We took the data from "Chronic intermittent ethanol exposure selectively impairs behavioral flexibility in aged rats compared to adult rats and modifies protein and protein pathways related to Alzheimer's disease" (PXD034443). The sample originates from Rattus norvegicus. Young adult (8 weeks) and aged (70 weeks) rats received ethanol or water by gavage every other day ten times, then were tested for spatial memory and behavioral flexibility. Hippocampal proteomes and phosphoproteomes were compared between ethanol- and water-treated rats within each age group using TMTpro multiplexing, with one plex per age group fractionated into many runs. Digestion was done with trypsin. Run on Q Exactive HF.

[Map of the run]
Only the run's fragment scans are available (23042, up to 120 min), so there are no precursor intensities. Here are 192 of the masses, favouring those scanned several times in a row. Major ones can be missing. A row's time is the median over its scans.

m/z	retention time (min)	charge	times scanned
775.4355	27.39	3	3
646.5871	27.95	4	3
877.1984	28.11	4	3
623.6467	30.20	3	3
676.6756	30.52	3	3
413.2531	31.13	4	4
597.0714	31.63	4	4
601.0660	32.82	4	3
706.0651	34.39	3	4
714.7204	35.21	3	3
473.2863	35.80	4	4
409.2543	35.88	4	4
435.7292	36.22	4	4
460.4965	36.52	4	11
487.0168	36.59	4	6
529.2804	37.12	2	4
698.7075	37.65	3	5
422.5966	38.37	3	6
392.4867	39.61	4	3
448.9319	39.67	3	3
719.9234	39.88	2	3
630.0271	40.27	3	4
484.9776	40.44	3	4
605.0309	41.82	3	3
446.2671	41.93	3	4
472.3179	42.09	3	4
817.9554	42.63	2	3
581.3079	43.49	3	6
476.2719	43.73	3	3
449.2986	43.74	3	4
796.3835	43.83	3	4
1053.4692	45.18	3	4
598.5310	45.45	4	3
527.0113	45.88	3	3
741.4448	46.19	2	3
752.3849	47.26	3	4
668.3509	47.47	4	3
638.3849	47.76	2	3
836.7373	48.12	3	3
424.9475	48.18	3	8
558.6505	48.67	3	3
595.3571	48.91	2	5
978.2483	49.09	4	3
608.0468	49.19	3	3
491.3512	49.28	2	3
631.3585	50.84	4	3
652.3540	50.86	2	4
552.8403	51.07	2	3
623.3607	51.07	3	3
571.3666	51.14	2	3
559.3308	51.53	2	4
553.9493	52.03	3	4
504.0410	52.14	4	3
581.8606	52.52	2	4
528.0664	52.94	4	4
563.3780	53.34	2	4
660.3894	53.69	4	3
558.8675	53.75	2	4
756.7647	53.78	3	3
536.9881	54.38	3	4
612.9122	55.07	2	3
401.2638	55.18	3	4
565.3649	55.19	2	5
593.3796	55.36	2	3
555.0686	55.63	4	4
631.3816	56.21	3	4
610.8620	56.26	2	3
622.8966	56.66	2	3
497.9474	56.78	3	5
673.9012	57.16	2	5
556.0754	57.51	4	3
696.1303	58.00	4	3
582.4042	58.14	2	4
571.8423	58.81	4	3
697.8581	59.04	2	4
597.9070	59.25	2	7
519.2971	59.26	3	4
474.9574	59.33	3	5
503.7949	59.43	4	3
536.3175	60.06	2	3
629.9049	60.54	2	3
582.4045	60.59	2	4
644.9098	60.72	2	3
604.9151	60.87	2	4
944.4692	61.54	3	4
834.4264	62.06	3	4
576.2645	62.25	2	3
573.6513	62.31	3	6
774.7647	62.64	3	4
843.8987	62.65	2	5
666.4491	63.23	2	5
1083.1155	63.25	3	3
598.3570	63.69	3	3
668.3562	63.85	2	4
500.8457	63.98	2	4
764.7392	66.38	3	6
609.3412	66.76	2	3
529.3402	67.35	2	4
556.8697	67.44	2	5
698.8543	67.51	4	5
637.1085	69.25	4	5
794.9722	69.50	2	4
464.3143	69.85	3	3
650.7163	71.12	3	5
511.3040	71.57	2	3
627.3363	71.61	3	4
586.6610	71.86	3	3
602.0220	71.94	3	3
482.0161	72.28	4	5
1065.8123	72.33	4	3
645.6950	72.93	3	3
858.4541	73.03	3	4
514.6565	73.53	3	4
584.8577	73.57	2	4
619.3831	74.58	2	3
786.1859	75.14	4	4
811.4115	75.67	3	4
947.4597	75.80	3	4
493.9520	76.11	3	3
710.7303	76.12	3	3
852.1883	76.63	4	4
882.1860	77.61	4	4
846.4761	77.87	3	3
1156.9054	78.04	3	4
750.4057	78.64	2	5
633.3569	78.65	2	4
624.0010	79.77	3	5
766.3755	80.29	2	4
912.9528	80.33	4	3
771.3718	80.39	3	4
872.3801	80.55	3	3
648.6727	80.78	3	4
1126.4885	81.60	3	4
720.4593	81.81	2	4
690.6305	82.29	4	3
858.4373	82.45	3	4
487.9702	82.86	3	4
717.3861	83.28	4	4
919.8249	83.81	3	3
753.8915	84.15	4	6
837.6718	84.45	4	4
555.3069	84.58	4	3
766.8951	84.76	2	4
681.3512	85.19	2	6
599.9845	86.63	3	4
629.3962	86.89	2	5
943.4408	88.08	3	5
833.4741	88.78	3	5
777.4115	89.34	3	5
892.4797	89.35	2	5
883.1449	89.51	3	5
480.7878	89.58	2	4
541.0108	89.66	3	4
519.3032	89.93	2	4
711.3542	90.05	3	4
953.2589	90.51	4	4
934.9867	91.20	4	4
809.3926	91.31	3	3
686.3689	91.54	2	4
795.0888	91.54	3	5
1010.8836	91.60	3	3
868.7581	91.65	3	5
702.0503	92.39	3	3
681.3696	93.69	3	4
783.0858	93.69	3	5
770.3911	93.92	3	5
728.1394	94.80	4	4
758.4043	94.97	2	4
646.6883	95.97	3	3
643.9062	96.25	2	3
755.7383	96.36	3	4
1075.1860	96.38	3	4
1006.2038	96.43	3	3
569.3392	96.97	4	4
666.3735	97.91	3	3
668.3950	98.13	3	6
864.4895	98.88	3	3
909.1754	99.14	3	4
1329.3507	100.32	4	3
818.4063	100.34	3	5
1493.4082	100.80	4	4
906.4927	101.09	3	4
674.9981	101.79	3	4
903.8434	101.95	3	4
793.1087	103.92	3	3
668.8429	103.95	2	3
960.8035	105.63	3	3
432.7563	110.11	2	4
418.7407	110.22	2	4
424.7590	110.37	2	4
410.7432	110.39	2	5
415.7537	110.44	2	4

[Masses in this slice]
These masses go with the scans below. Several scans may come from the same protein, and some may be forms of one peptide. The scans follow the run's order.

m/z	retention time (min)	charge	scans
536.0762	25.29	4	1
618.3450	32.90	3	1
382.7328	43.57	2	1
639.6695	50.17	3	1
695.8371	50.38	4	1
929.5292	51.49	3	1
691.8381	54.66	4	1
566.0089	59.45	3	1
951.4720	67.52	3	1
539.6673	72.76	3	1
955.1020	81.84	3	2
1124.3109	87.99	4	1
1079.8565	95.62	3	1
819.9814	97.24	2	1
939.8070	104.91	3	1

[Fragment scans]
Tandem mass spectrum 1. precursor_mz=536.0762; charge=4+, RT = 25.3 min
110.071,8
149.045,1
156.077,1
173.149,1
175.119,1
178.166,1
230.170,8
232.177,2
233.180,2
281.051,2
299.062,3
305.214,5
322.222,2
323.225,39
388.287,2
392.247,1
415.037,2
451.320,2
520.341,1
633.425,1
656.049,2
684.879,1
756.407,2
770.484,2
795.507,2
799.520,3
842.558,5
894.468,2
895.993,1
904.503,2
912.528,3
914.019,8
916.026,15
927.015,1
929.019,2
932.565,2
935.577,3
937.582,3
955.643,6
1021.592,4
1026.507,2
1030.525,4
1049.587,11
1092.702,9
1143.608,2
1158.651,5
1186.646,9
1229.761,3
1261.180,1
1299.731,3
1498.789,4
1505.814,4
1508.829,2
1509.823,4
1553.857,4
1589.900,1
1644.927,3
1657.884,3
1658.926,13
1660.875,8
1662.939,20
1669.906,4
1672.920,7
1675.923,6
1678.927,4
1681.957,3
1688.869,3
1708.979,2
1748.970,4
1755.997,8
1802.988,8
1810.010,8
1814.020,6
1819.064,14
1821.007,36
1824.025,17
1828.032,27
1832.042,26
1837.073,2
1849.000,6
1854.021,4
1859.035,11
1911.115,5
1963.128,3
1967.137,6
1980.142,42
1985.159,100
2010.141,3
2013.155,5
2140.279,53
Labelled peaks: -
Proposed sequence: unknown

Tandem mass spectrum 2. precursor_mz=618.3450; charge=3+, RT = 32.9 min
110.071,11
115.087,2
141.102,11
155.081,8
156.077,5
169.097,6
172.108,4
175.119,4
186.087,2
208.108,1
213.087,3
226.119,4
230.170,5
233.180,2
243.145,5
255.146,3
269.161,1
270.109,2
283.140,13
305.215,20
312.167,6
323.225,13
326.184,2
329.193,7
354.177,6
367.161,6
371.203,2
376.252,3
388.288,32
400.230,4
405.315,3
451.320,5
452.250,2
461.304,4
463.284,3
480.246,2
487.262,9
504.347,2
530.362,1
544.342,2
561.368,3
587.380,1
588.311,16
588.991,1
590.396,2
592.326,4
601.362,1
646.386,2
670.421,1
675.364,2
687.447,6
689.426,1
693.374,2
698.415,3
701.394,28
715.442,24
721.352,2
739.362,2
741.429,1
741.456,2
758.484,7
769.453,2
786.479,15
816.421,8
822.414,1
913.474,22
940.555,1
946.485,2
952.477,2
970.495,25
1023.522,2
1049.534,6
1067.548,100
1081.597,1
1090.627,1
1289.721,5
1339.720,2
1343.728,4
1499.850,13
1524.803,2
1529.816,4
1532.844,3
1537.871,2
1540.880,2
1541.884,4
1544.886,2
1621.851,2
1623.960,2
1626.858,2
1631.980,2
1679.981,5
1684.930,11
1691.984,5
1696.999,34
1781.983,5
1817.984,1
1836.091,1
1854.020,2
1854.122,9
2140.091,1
Labelled peaks:
- 175.119: y1
- 329.193: y3
- 400.230: y4
- 487.262: y5
- 588.311: y6
- 701.394: y7
- 816.421: y8
- 913.474: y9
- 970.495: y10
- 1067.548: y11
- 1499.850: y12
- 1684.930: y14
- 1781.983: y15
- 169.097: b2
- 226.119: b3
- 354.177: b4
- 786.479: b5
- 940.555: b7
- 312.167: y3-NH3
- 952.477: y10-H2O
- 1049.534: y11-H2O
- 741.429: y12-H2O 2+
- 208.108: b3-H2O
- 769.453: b5-NH3
- 141.102: a2
- 326.184: a4
- 758.484: a5
- 155.081: int(PG)
- 186.087: int(GQ)
- 213.087: int(PD)
- 270.109: int(GPD)
- 283.140: int(PGQ)
- 367.161: int(PGPD)
- 480.246: int(PGPDL)
- 530.362: int(K(tmtpro)P)
- 561.368: int(QK(tmtpro))
- 587.380: int(K(tmtpro)PG)
- 715.442: int(PGQK(tmtpro))
- 305.215: intact tag
Proposed sequence: APGQK(tmtpro)PGPDLTSAPGR
P(correct): 0.99
Protein: Rabphilin-3A (Rph3a, P47709)

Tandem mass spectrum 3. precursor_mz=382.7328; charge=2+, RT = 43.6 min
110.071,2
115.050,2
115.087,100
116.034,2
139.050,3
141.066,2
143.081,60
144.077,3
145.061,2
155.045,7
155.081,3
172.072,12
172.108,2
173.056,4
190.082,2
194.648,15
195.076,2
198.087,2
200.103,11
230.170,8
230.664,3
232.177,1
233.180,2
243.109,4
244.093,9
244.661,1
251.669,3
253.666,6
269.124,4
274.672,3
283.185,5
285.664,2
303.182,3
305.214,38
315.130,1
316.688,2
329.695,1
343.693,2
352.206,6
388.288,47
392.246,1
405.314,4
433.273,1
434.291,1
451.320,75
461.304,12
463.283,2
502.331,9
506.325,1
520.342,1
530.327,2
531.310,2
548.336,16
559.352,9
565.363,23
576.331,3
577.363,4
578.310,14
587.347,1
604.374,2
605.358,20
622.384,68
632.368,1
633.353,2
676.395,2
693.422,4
Labelled peaks: -
Proposed sequence: unassigned

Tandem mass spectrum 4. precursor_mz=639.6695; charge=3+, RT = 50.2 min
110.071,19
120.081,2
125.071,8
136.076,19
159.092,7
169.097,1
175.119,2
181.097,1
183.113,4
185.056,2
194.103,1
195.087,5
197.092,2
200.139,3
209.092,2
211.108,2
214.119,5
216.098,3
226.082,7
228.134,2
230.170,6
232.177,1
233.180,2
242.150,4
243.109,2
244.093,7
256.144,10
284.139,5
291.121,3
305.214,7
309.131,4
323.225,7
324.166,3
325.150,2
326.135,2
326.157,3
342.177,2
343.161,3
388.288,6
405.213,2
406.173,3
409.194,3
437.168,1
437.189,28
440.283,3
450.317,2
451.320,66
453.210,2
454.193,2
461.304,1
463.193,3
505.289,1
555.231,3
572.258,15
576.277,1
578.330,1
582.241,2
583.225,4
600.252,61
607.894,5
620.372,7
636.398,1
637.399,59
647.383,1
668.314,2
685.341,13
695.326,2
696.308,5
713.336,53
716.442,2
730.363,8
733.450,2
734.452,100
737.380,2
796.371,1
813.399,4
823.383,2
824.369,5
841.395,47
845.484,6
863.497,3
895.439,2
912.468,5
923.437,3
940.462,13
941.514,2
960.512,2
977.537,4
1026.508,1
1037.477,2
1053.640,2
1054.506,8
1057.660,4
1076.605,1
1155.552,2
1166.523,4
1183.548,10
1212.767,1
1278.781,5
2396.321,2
Labelled peaks:
- 451.320: y1
- 637.399: y2
- 734.452: y3
- 863.497: y4
- 977.537: y5
- 1076.605: y6
- 195.087: b2
- 309.131: b3
- 437.189: b4
- 600.252: b5
- 713.336: b6
- 841.395: b7
- 940.462: b8
- 1054.506: b9
- 1183.548: b10
- 620.372: y2-NH3
- 716.442: y3-H2O
- 845.484: y4-H2O
- 960.512: y5-NH3
- 291.121: b3-H2O
- 582.241: b5-H2O
- 583.225: b5-NH3
- 695.326: b6-H2O
- 696.308: b6-NH3
- 823.383: b7-H2O
- 824.369: b7-NH3
- 923.437: b8-NH3
- 1037.477: b9-NH3
- 1166.523: b10-NH3
- 409.194: a4
- 572.258: a5
- 685.341: a6
- 813.399: a7
- 912.468: a8
- 1026.508: a9
- 1155.552: a10
- 200.139: int(QV-CO)
- 214.119: int(VN)
- 216.098: int(NE-CO)
- 226.082: int(NE-H2O)
- 228.134: int(QV)
- 242.150: int(IQ)
- 243.109: int(NQ)
- 244.093: int(NE)
- 256.144: int(PW-CO)
- 284.139: int(PW)
- 325.150: int(VNE-H2O)
- 342.177: int(QVN)
- 343.161: int(VNE)
- 405.213: int(QYI)
- 406.173: int(NQY)
- 463.193: int(GNQY)
- 110.071: immonium H
- 136.076: immonium Y
- 159.092: immonium W
- 305.214: intact tag
Proposed sequence: HGNQYIQVNEPWK(tmtpro)
P(correct): 0.99
Protein: Methionine--tRNA ligase, cytoplasmic (Mars1, D3Z941)

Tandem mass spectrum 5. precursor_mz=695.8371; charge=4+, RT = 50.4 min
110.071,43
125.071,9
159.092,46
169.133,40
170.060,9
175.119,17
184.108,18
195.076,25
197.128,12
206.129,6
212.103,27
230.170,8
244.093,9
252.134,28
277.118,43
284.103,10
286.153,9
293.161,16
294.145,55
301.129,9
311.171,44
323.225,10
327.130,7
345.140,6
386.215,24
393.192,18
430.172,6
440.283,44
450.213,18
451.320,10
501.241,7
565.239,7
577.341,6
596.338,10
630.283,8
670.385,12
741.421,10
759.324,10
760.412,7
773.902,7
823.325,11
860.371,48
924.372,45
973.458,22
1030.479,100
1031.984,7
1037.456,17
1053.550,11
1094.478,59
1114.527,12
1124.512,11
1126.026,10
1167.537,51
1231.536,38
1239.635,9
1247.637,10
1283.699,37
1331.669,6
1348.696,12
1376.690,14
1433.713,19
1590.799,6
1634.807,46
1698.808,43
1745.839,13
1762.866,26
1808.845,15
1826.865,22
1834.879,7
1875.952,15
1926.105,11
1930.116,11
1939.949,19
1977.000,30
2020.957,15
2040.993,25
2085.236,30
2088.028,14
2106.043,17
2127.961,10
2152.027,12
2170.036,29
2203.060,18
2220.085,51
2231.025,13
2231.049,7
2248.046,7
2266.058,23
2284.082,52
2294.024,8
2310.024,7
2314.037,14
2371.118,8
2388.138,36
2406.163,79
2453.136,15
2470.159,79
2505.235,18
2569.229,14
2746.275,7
Labelled peaks:
- 175.119: y1
- 450.213: y3
- 565.239: y4
- 823.325: y6
- 924.372: y7
- 1037.456: y8
- 1094.478: y9
- 1231.536: y10
- 286.153: y2-NH3
- 386.215: y3-CH4SO
- 501.241: y4-CH4SO
- 630.283: y5-CH4SO
- 759.324: y6-CH4SO
- 860.371: y7-CH4SO
- 973.458: y8-CH4SO
- 1030.479: y9-CH4SO
- 1167.537: y10-CH4SO
- 1124.512: y18-NH3 2+
- 110.071: immonium H
- 159.092: immonium W
Proposed sequence: (tmtpro)-NPVWNETLQYHGITEEDM(ox)QR
P(correct): 0.90
Protein: Rabphilin-3A (Rph3a, P47709)

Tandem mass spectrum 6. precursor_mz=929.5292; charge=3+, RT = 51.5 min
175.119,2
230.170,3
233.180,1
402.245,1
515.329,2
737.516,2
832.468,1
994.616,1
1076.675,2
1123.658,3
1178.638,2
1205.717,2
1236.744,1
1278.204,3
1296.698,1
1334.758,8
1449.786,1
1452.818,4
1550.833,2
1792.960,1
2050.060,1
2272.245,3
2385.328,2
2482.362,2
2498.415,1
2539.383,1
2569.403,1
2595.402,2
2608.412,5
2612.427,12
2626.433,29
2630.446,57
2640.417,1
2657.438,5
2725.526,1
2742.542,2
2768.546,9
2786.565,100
Labelled peaks:
- 175.119: y1
- 402.245: y3
- 515.329: y4
- 1076.675: y6
- 1205.717: y7
- 1334.758: y8
- 1449.786: y9
- 1550.833: y10
- 832.468: y11 2+
- 1792.960: y12
- 2050.060: y14
- 737.516: b1
- 994.616: b3
- 1123.658: b4
- 1236.744: b5
- 1452.818: b7
- 2272.245: b11
- 2385.328: b12
- 2498.415: b13
- 2786.565: parent
Proposed sequence: (tmtpro)-K(tmtpro)QEELTDEEK(tmtpro)EIINR
P(correct): 0.99
Protein: Rabphilin-3A (Rph3a, P47709)

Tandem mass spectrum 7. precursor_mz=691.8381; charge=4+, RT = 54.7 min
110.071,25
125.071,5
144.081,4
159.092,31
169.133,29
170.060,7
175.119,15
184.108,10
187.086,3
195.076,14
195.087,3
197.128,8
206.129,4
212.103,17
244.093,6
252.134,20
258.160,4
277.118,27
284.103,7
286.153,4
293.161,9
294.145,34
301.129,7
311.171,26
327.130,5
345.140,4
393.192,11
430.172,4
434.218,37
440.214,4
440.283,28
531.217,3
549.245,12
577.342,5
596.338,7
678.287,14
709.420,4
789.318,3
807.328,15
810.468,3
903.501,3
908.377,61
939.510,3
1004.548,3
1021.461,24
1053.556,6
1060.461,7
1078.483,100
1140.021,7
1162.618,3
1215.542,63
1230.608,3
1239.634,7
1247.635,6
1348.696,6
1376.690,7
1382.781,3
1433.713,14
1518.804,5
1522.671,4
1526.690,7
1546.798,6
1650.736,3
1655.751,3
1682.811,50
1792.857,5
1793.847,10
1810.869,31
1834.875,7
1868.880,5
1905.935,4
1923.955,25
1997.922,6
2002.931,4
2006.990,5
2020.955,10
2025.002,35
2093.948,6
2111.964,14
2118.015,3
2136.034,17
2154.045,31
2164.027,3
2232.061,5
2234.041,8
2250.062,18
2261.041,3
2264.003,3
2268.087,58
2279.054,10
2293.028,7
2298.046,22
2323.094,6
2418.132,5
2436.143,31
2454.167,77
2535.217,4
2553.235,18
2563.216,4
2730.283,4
Compared with scan 5, the neutral mass is about 16.00 Da lighter. Shared peaks include scan 5's y1. Moved by the same mass: scan 5's y3 to 434.218, y4 to 549.245, y6 to 807.328, y7 to 908.377, y8 to 1021.461.
Labelled peaks:
- 175.119: y1
- 434.218: y3
- 549.245: y4
- 678.287: y5
- 807.328: y6
- 908.377: y7
- 1021.461: y8
- 1078.483: y9
- 1215.542: y10
- 286.153: y2-NH3
- 789.318: y6-H2O
- 327.130: int(NET-H2O)
- 345.140: int(NET)
- 430.172: int(WNE)
- 531.217: int(WNET)
- 110.071: immonium H
- 159.092: immonium W
Proposed sequence: (tmtpro)-NPVWNETLQYHGITEEDMQR
P(correct): 0.90
Protein: Rabphilin-3A (Rph3a, P47709)

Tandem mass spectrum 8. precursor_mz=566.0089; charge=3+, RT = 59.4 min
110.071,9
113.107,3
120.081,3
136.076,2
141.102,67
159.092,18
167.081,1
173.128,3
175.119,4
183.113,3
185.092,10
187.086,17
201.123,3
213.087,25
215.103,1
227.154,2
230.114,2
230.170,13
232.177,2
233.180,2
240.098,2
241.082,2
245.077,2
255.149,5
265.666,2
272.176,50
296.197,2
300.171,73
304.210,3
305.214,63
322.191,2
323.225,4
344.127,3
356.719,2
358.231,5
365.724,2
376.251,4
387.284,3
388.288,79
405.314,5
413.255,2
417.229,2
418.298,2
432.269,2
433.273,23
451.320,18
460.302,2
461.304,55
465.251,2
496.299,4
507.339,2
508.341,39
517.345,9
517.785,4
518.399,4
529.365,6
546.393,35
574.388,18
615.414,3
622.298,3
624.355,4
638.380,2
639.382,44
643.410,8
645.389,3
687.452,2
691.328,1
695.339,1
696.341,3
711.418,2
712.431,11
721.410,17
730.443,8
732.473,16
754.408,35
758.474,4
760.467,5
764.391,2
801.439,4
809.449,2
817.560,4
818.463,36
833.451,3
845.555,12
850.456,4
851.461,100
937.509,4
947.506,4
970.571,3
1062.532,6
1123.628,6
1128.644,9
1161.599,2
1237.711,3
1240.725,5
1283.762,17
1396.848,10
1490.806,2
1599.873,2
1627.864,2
Labelled peaks:
- 451.320: y1
- 508.341: y2
- 639.382: y3
- 754.408: y4
- 851.461: y5
- 1283.762: y6
- 1396.848: y7
- 300.171: b2
- 413.255: b3
- 845.555: b4
- 833.451: y5-H2O
- 417.229: y5-H2O 2+
- 272.176: a2
- 817.560: a4
- 344.127: int(PDM)
- 645.389: int(K(tmtpro)PD)
- 732.473: int(WLK(tmtpro))
- 758.474: int(LK(tmtpro)PD)
- 159.092: immonium W
- 305.214: intact tag
Proposed sequence: LWLK(tmtpro)PDMGK(tmtpro)
P(correct): 0.99
Protein: Rabphilin-3A (Rph3a, P47709)

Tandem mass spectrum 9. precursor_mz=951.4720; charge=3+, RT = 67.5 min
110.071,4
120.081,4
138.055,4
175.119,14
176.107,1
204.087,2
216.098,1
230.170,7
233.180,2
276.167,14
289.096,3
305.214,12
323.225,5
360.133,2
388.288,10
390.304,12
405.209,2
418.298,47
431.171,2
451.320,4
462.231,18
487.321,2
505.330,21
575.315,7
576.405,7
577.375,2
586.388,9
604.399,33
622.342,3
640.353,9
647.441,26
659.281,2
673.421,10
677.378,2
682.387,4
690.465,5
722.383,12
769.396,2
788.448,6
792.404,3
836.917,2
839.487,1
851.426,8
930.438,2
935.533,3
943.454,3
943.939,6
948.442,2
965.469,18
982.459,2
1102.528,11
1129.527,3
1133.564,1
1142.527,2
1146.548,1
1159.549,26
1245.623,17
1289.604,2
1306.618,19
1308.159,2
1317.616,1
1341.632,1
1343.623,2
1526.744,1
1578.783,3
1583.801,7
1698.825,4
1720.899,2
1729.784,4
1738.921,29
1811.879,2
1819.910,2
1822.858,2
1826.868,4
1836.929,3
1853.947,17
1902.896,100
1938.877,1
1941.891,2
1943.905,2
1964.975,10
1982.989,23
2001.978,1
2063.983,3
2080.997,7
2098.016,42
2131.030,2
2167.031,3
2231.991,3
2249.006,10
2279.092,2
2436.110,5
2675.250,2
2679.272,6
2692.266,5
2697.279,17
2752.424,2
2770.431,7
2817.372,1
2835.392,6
Labelled peaks:
- 175.119: y1
- 276.167: y2
- 405.209: y3
- 462.231: y4
- 575.315: y5
- 722.383: y6
- 851.426: y7
- 965.469: y8
- 1102.528: y9
- 1159.549: y10
- 1306.618: y11
- 1738.921: y12
- 1853.947: y13
- 1982.989: y14
- 2098.016: y15
- 2249.006: y16
- 418.298: b1
- 505.330: b2
- 604.399: b3
- 2001.978: b12
- 2131.030: b13
- 948.442: y8-NH3
- 1142.527: y10-NH3
- 1720.899: y12-H2O
- 1836.929: y13-NH3
- 1964.975: y14-H2O
- 2080.997: y15-NH3
- 2231.991: y16-NH3
- 487.321: b2-H2O
- 586.388: b3-H2O
- 390.304: a1
- 576.405: a3
- 677.378: int(EDK(tmtpro))
- 792.404: int(DEDK(tmtpro))
- 110.071: immonium H
- 120.081: immonium F
- 305.214: intact tag
Proposed sequence: (tmtpro)-ISVC(triox)DEDK(tmtpro)FGHNEFIGETR
P(correct): 0.90
Protein: Rabphilin-3A (Rph3a, P47709)

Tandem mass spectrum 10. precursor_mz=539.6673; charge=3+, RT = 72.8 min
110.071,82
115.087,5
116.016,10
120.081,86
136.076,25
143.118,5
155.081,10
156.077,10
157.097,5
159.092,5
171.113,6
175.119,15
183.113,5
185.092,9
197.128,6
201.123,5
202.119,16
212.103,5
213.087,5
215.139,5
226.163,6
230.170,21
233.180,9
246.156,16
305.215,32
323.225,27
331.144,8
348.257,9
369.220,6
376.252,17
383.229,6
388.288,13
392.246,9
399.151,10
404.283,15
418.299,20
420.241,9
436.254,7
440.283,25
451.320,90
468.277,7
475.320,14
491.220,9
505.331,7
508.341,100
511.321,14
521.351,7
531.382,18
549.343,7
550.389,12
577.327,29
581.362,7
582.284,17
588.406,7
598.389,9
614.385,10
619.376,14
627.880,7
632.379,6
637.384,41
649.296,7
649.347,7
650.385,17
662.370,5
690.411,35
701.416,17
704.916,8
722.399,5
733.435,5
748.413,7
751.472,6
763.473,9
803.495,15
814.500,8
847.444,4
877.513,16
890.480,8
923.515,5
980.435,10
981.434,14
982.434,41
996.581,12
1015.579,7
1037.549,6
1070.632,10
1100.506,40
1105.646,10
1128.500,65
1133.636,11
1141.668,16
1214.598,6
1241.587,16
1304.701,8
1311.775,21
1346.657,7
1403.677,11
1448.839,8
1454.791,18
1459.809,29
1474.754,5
Labelled peaks:
- 451.320: y1
- 226.163: y1 2+
- 614.385: y2
- 701.416: y3
- 814.500: y4
- 376.252: b1
- 577.327: b3
- 690.411: b4
- 803.495: b5
- 348.257: a1
- 136.076: immonium Y
- 305.215: intact tag
Proposed sequence: (tmtpro)-ASNLLLSYK(tmtpro)
P(correct): 0.99
Protein: non-specific serine/threonine protein kinase (Vrk1, A0A8I5XW39)

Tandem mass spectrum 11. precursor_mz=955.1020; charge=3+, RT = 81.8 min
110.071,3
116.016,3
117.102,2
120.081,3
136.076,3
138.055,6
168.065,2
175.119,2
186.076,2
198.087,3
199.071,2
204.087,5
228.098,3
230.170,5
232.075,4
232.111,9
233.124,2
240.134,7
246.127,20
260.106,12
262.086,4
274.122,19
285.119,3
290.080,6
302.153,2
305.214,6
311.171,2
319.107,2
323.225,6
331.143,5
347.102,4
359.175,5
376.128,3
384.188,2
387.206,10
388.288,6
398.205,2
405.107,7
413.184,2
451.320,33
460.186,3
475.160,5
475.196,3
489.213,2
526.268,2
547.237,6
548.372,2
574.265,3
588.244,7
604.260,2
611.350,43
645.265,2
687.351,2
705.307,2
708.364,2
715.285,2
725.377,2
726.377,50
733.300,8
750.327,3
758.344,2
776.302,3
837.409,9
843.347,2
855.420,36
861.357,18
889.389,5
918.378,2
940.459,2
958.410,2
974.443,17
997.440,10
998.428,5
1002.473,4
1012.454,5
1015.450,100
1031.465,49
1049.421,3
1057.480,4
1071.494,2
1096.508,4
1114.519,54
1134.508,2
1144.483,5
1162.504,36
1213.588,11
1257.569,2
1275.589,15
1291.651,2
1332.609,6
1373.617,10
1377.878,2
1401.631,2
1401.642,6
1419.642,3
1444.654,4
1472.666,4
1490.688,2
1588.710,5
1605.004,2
Labelled peaks:
- 451.320: y1
- 611.350: y2
- 726.377: y3
- 855.420: y4
- 1015.450: y5
- 1114.519: y6
- 1213.588: y7
- 1373.617: y8
- 1444.654: y9
- 1588.710: y11
- 274.122: b2
- 387.206: b3
- 547.237: b4
- 604.260: b5
- 733.300: b6
- 861.357: b7
- 974.443: b8
- 1031.465: b9
- 1162.504: b10
- 1275.589: b11
- 1332.609: b12
- 1419.642: b13
- 1490.688: b14
- 708.364: y3-H2O
- 837.409: y4-H2O
- 997.440: y5-H2O
- 998.428: y5-NH3
- 1096.508: y6-H2O
- 1057.480: y16-NH3 2+
- 715.285: b6-H2O
- 843.347: b7-H2O
- 1257.569: b11-H2O
- 1401.631: b13-H2O
- 1472.666: b14-H2O
- 246.127: a2
- 705.307: a6
- 1134.508: a10
- 232.075: int(AC(cam))
- 232.111: int(C(cam)V-CO)
- 260.106: int(C(cam)V)
- 262.086: int(C(cam)E-CO)
- 290.080: int(C(cam)E)
- 302.153: int(LGM)
- 319.107: int(SAC(cam))
- 331.143: int(LC(cam)G)
- 347.102: int(C(cam)GE)
- 359.175: int(C(cam)VV)
- 376.128: int(GSAC(cam))
- 405.107: int(C(cam)ED)
- 460.186: int(LC(cam)GE)
- 475.160: int(C(cam)GEQ)
- 305.214: intact tag
Proposed sequence: C(cam)ILC(cam)GEQLGMLGSAC(cam)VVC(cam)EDC(cam)K(tmtpro)
P(correct): 0.99
Protein: Rabphilin-3A (Rph3a, P47709)

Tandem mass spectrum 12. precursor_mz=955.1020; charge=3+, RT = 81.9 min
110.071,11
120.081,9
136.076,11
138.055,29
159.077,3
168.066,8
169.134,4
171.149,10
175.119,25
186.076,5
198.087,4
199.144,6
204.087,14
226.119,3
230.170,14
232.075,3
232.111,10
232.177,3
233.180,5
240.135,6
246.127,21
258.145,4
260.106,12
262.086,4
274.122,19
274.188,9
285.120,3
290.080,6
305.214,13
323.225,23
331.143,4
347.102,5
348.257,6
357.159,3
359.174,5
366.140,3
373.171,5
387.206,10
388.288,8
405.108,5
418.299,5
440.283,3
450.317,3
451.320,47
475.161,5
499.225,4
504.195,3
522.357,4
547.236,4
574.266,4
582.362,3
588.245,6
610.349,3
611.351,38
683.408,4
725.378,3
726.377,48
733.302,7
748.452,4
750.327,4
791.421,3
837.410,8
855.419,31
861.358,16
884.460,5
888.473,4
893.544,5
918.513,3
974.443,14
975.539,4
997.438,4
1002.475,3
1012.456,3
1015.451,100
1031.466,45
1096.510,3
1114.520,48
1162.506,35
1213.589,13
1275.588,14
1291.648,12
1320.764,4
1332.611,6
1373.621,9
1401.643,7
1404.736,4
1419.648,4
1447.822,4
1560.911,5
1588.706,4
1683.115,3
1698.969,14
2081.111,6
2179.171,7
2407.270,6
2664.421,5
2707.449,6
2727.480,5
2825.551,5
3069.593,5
The same precursor as scan 11 and at about the same time. Recurring here: scan 11's y2, y3, y4, y5, y6, y7, y8 and y11.
Labelled peaks:
- 451.320: y1
- 611.351: y2
- 726.377: y3
- 855.419: y4
- 1015.451: y5
- 1114.520: y6
- 1213.589: y7
- 1373.621: y8
- 1588.706: y11
- 274.122: b2
- 387.206: b3
- 547.236: b4
- 733.302: b6
- 861.358: b7
- 974.443: b8
- 1031.466: b9
- 1162.506: b10
- 1275.588: b11
- 1332.611: b12
- 1419.648: b13
- 837.410: y4-H2O
- 997.438: y5-H2O
- 499.225: y5-H2O 2+
- 1096.510: y6-H2O
- 1401.643: b13-H2O
- 246.127: a2
- 159.077: int(SA)
- 171.149: int(VV-CO)
- 199.144: int(VV)
- 232.075: int(AC(cam))
- 232.111: int(C(cam)V-CO)
- 240.135: int(LGS-H2O)
- 258.145: int(LGS)
- 260.106: int(C(cam)V)
- 262.086: int(C(cam)E-CO)
- 290.080: int(C(cam)E)
- 331.143: int(LC(cam)G)
- 347.102: int(C(cam)GE)
- 359.174: int(C(cam)VV)
- 405.108: int(C(cam)ED)
- 475.161: int(C(cam)GEQ)
- 305.214: intact tag
Proposed sequence: C(cam)ILC(cam)GEQLGMLGSAC(cam)VVC(cam)EDC(cam)K(tmtpro)
P(correct): 0.99
Protein: Rabphilin-3A (Rph3a, P47709)

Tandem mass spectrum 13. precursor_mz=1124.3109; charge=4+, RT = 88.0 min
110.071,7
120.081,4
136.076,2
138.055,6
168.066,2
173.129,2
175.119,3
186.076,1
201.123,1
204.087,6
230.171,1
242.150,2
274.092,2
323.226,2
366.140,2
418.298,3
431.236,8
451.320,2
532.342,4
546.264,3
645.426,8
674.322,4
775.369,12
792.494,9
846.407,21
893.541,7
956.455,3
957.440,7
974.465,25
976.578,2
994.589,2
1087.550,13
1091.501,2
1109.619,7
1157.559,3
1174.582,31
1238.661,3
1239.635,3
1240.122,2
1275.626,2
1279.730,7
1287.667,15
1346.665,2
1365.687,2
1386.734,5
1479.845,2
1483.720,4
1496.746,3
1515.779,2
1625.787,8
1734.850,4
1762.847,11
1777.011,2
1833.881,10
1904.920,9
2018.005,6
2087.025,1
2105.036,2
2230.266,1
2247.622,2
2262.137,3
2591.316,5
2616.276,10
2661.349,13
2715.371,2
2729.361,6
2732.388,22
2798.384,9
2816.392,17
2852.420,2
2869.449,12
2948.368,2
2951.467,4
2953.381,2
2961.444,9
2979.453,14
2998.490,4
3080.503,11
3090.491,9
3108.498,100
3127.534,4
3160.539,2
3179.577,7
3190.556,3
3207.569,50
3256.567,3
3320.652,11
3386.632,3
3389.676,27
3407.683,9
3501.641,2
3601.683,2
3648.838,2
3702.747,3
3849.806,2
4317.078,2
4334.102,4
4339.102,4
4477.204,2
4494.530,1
Labelled peaks:
- 175.119: y1
- 431.236: y3
- 546.264: y4
- 674.322: y5
- 775.369: y6
- 846.407: y7
- 974.465: y8
- 1087.550: y9
- 1174.582: y10
- 1287.667: y11
- 1386.734: y12
- 1515.779: y13
- 2661.349: y23
- 2732.388: y24
- 2869.449: y25
- 2998.490: y26
- 3127.534: y27
- 3256.567: y28
- 3601.683: y31
- 3702.747: y32
- 3849.806: y33
- 418.298: b1
- 532.342: b2
- 645.426: b3
- 792.494: b4
- 893.541: b5
- 994.589: b6
- 1109.619: b7
- 1238.661: b8
- 1496.746: b10
- 1625.787: b11
- 1762.847: b12
- 1833.881: b13
- 1904.920: b14
- 2018.005: b15
- 2105.036: b16
- 2616.276: b20
- 2729.361: b21
- 2816.392: b22
- 2979.453: b23
- 3108.498: b24
- 3207.569: b25
- 3320.652: b26
- 3407.683: b27
- 3648.838: b29
- 956.455: y8-H2O
- 957.440: y8-NH3
- 1157.559: y10-NH3
- 2715.371: y24-NH3
- 2852.420: y25-NH3
- 976.578: b6-H2O
- 2087.025: b16-H2O
- 2798.384: b22-H2O
- 2961.444: b23-H2O
- 3090.491: b24-H2O
- 3190.556: b25-NH3
- 3389.676: b27-H2O
- 1734.850: a12
- 2951.467: a23
- 3080.503: a24
- 3179.577: a25
- 2247.622: parent 2+
- 173.129: int(LS-CO)
- 201.123: int(LS)
- 242.150: int(IQ)
- 110.071: immonium H
- 120.081: immonium F
- 136.076: immonium Y
Proposed sequence: (tmtpro)-LNLFTTDEEEEHAALSRPEELSYEVISIQATQDQQR
P(correct): 0.99
Protein: Protein OSCP1 (Oscp1, Q4QQS3)

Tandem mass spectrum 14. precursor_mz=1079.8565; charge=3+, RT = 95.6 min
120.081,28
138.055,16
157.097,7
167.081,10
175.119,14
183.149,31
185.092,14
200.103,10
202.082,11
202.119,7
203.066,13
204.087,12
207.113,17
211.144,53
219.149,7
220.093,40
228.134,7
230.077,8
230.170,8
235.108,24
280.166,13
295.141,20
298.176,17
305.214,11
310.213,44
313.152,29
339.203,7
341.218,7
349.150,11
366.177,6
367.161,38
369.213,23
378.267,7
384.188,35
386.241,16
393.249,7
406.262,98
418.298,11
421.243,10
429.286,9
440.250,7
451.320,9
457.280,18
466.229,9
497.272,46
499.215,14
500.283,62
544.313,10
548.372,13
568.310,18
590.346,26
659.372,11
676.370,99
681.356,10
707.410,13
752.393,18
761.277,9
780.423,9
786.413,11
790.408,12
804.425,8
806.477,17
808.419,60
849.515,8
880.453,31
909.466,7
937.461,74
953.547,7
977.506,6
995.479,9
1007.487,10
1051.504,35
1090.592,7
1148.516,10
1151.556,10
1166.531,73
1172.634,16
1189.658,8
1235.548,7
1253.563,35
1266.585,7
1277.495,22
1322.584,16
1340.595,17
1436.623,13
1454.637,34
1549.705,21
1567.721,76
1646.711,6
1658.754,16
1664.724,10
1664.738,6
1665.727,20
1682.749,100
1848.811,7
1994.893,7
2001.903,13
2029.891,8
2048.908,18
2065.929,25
Labelled peaks:
- 220.093: y2
- 367.161: y3
- 466.229: y4
- 676.370: y6
- 804.425: y7
- 1172.634: y11
- 406.262: b1
- 590.346: b3
- 808.419: b5
- 937.461: b6
- 1051.504: b7
- 1166.531: b8
- 1253.563: b9
- 1340.595: b10
- 1454.637: b11
- 1567.721: b12
- 1682.749: b13
- 1994.893: b16
- 2065.929: b17
- 202.082: y2-H2O
- 203.066: y2-NH3
- 349.150: y3-H2O
- 786.413: y7-H2O
- 659.372: b4-H2O
- 790.408: b5-H2O
- 1148.516: b8-H2O
- 1235.548: b9-H2O
- 1322.584: b10-H2O
- 1436.623: b11-H2O
- 1549.705: b12-H2O
- 1664.738: b13-H2O
- 1665.727: b13-NH3
- 1848.811: b15-H2O
- 2048.908: b17-NH3
- 378.267: a1
- 780.423: a5
- 909.466: a6
- 157.097: int(PS-CO)
- 167.081: int(PS-H2O)
- 183.149: int(PL-CO)
- 185.092: int(PS)
- 200.103: int(QA)
- 207.113: int(FS-CO)
- 211.144: int(PL)
- 228.134: int(NL)
- 230.077: int(ND)
- 235.108: int(FS)
- 280.166: int(PSL-H2O)
- 295.141: int(PSQ-H2O)
- 298.176: int(PSL)
- 310.213: int(PLV)
- 313.152: int(PSQ)
- 339.203: int(QPL)
- 369.213: int(APSL)
- 384.188: int(PSQA)
- 457.280: int(PLVF)
- 497.272: int(PSLAQ)
- 544.313: int(PLVFS)
- 120.081: immonium F
- 305.214: intact tag
Proposed sequence: (tmtpro)-TPSSMENDSSNLDPSQAPSLAQPLVFSN
P(correct): 0.99
Protein: Ubiquitin associated protein 2-like (Ubap2l, A0A8I5ZUK2)

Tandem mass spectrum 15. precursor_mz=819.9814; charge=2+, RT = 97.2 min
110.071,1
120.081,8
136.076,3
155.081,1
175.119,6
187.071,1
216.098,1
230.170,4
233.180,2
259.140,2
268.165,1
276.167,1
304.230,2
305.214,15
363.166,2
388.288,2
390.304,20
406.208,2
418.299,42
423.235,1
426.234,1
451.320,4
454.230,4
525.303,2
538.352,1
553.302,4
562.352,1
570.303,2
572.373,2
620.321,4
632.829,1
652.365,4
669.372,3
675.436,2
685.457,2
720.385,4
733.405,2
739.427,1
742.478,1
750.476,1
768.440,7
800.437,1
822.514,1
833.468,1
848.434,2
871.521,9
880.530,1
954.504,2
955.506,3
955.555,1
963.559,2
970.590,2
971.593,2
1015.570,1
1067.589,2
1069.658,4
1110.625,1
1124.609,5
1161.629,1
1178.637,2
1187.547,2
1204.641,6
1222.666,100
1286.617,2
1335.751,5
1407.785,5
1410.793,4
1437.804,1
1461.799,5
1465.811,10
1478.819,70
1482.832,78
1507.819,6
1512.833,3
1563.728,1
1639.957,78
Labelled peaks:
- 175.119: y1
- 276.167: y2
- 423.235: y3
- 570.303: y4
- 669.372: y5
- 768.440: y6
- 954.504: y8
- 1067.589: y9
- 1124.609: y10
- 418.299: b1
- 572.373: b3
- 685.457: b4
- 742.478: b5
- 871.521: b6
- 970.590: b7
- 1069.658: b8
- 259.140: y2-NH3
- 406.208: y3-NH3
- 1204.641: y11-NH3
- 390.304: a1
- 268.165: int(PGL)
- 454.230: int(PGLGE)
- 553.302: int(PGLGEV)
- 120.081: immonium F
- 305.214: intact tag
- 971.593: b7 iso1
Proposed sequence: (tmtpro)-LPGLGEVVFFTR
P(correct): 0.99
Protein: Autophagy-related protein 9A (Atg9a, Q5FWU3)
Likely also present: (tmtpro)-ASEQILSLVAQFQSNSK(tmtpro), charge 3, m/z 820.13; its peaks: y1 451.320, y2 538.352, b4 720.385, y4 739.427, b5 833.468, y11 1512.833

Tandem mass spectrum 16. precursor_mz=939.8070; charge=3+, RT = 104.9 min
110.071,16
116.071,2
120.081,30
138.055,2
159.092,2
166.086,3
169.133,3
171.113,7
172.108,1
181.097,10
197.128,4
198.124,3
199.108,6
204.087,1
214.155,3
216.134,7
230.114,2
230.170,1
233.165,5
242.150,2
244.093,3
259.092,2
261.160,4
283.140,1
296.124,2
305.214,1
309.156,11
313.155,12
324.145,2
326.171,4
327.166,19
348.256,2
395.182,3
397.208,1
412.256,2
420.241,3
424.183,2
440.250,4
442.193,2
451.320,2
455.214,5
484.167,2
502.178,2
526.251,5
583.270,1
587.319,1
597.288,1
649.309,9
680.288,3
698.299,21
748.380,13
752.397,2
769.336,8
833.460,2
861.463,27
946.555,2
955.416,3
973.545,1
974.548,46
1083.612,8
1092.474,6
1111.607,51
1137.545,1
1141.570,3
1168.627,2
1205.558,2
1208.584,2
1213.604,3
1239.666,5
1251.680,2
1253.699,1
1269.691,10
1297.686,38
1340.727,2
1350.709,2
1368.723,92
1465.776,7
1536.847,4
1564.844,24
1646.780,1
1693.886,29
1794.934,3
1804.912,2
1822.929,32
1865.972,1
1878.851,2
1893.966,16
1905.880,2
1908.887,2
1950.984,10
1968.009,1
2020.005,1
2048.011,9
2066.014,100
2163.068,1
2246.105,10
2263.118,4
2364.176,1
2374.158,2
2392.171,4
Labelled peaks:
- 166.086: y1
- 313.155: y2
- 752.397: y6
- 420.241: b1
- 649.309: b3
- 748.380: b4
- 861.463: b5
- 974.548: b6
- 1111.607: b7
- 1297.686: b8
- 1368.723: b9
- 1465.776: b10
- 1564.844: b11
- 1693.886: b12
- 1822.929: b13
- 1893.966: b14
- 1950.984: b15
- 2066.014: b16
- 2163.068: b17
- 2392.171: b19
- 1350.709: b9-H2O
- 1804.912: b13-H2O
- 2048.011: b16-H2O
- 2246.105: b18-H2O
- 2374.158: b19-H2O
- 946.555: a6
- 1083.612: a7
- 1269.691: a8
- 1340.727: a9
- 1536.847: a11
- 1794.934: a13
- 1865.972: a14
- 2364.176: a19
- 169.133: int(PV-CO)
- 171.113: int(PT-CO)
- 181.097: int(PT-H2O)
- 197.128: int(PV)
- 199.108: int(PT)
- 214.155: int(QI-CO)
- 230.114: int(TQ)
- 233.165: int(IF-CO)
- 242.150: int(QI)
- 244.093: int(AGD)
- 259.092: int(EE)
- 261.160: int(IF)
- 309.156: int(PTQ-H2O)
- 324.145: int(HW)
- 326.171: int(PVE)
- 327.166: int(PTQ)
- 395.182: int(HWA)
- 397.208: int(APVE)
- 440.250: int(PTQI)
- 442.193: int(DPTQ)
- 455.214: int(PVEE)
- 526.251: int(PVEEA)
- 583.270: int(PVEEAG)
- 587.319: int(PTQIF)
- 110.071: immonium H
- 120.081: immonium F
- 159.092: immonium W
- 305.214: intact tag
Proposed sequence: (tmtpro)-DNDVLLHWAPVEEAGDPTQIFF
P(correct): 0.99
Protein: TBC1 domain family member 17 (Tbc1d17, A6JAS9)

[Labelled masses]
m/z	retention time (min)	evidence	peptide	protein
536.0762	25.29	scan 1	unknown	-
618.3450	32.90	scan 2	APGQK(tmtpro)PGPDLTSAPGR	Rph3a
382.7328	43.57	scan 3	unknown	-
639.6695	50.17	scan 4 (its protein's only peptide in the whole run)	HGNQYIQVNEPWK(tmtpro)	Mars1 (rests on one peptide)
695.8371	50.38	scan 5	(tmtpro)-NPVWNETLQYHGITEEDM(ox)QR	Rph3a
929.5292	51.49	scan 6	(tmtpro)-K(tmtpro)QEELTDEEK(tmtpro)EIINR	Rph3a
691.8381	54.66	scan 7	(tmtpro)-NPVWNETLQYHGITEEDMQR	Rph3a
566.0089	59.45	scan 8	LWLK(tmtpro)PDMGK(tmtpro)	Rph3a
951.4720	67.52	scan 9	(tmtpro)-ISVC(triox)DEDK(tmtpro)FGHNEFIGETR	Rph3a
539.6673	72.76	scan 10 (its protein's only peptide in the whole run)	(tmtpro)-ASNLLLSYK(tmtpro)	Vrk1 (rests on one peptide)
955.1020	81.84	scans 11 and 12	C(cam)ILC(cam)GEQLGMLGSAC(cam)VVC(cam)EDC(cam)K(tmtpro)	Rph3a
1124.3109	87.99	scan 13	(tmtpro)-LNLFTTDEEEEHAALSRPEELSYEVISIQATQDQQR	Oscp1
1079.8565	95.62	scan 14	(tmtpro)-TPSSMENDSSNLDPSQAPSLAQPLVFSN	Ubap2l
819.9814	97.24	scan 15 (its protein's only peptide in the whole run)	(tmtpro)-LPGLGEVVFFTR	Atg9a (rests on one peptide)
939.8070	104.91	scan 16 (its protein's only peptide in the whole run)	(tmtpro)-DNDVLLHWAPVEEAGDPTQIFF	Tbc1d17 (rests on one peptide)

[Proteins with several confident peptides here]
- Scans 2, 5, 6, 7, 8, 9, 11 and 12: 6 peptides of Rabphilin-3A (Rph3a, P47709). These scans cover residues 42-56, 94-115, 208-223, 446-465, 470-488 and 582-590 of its 684 residues.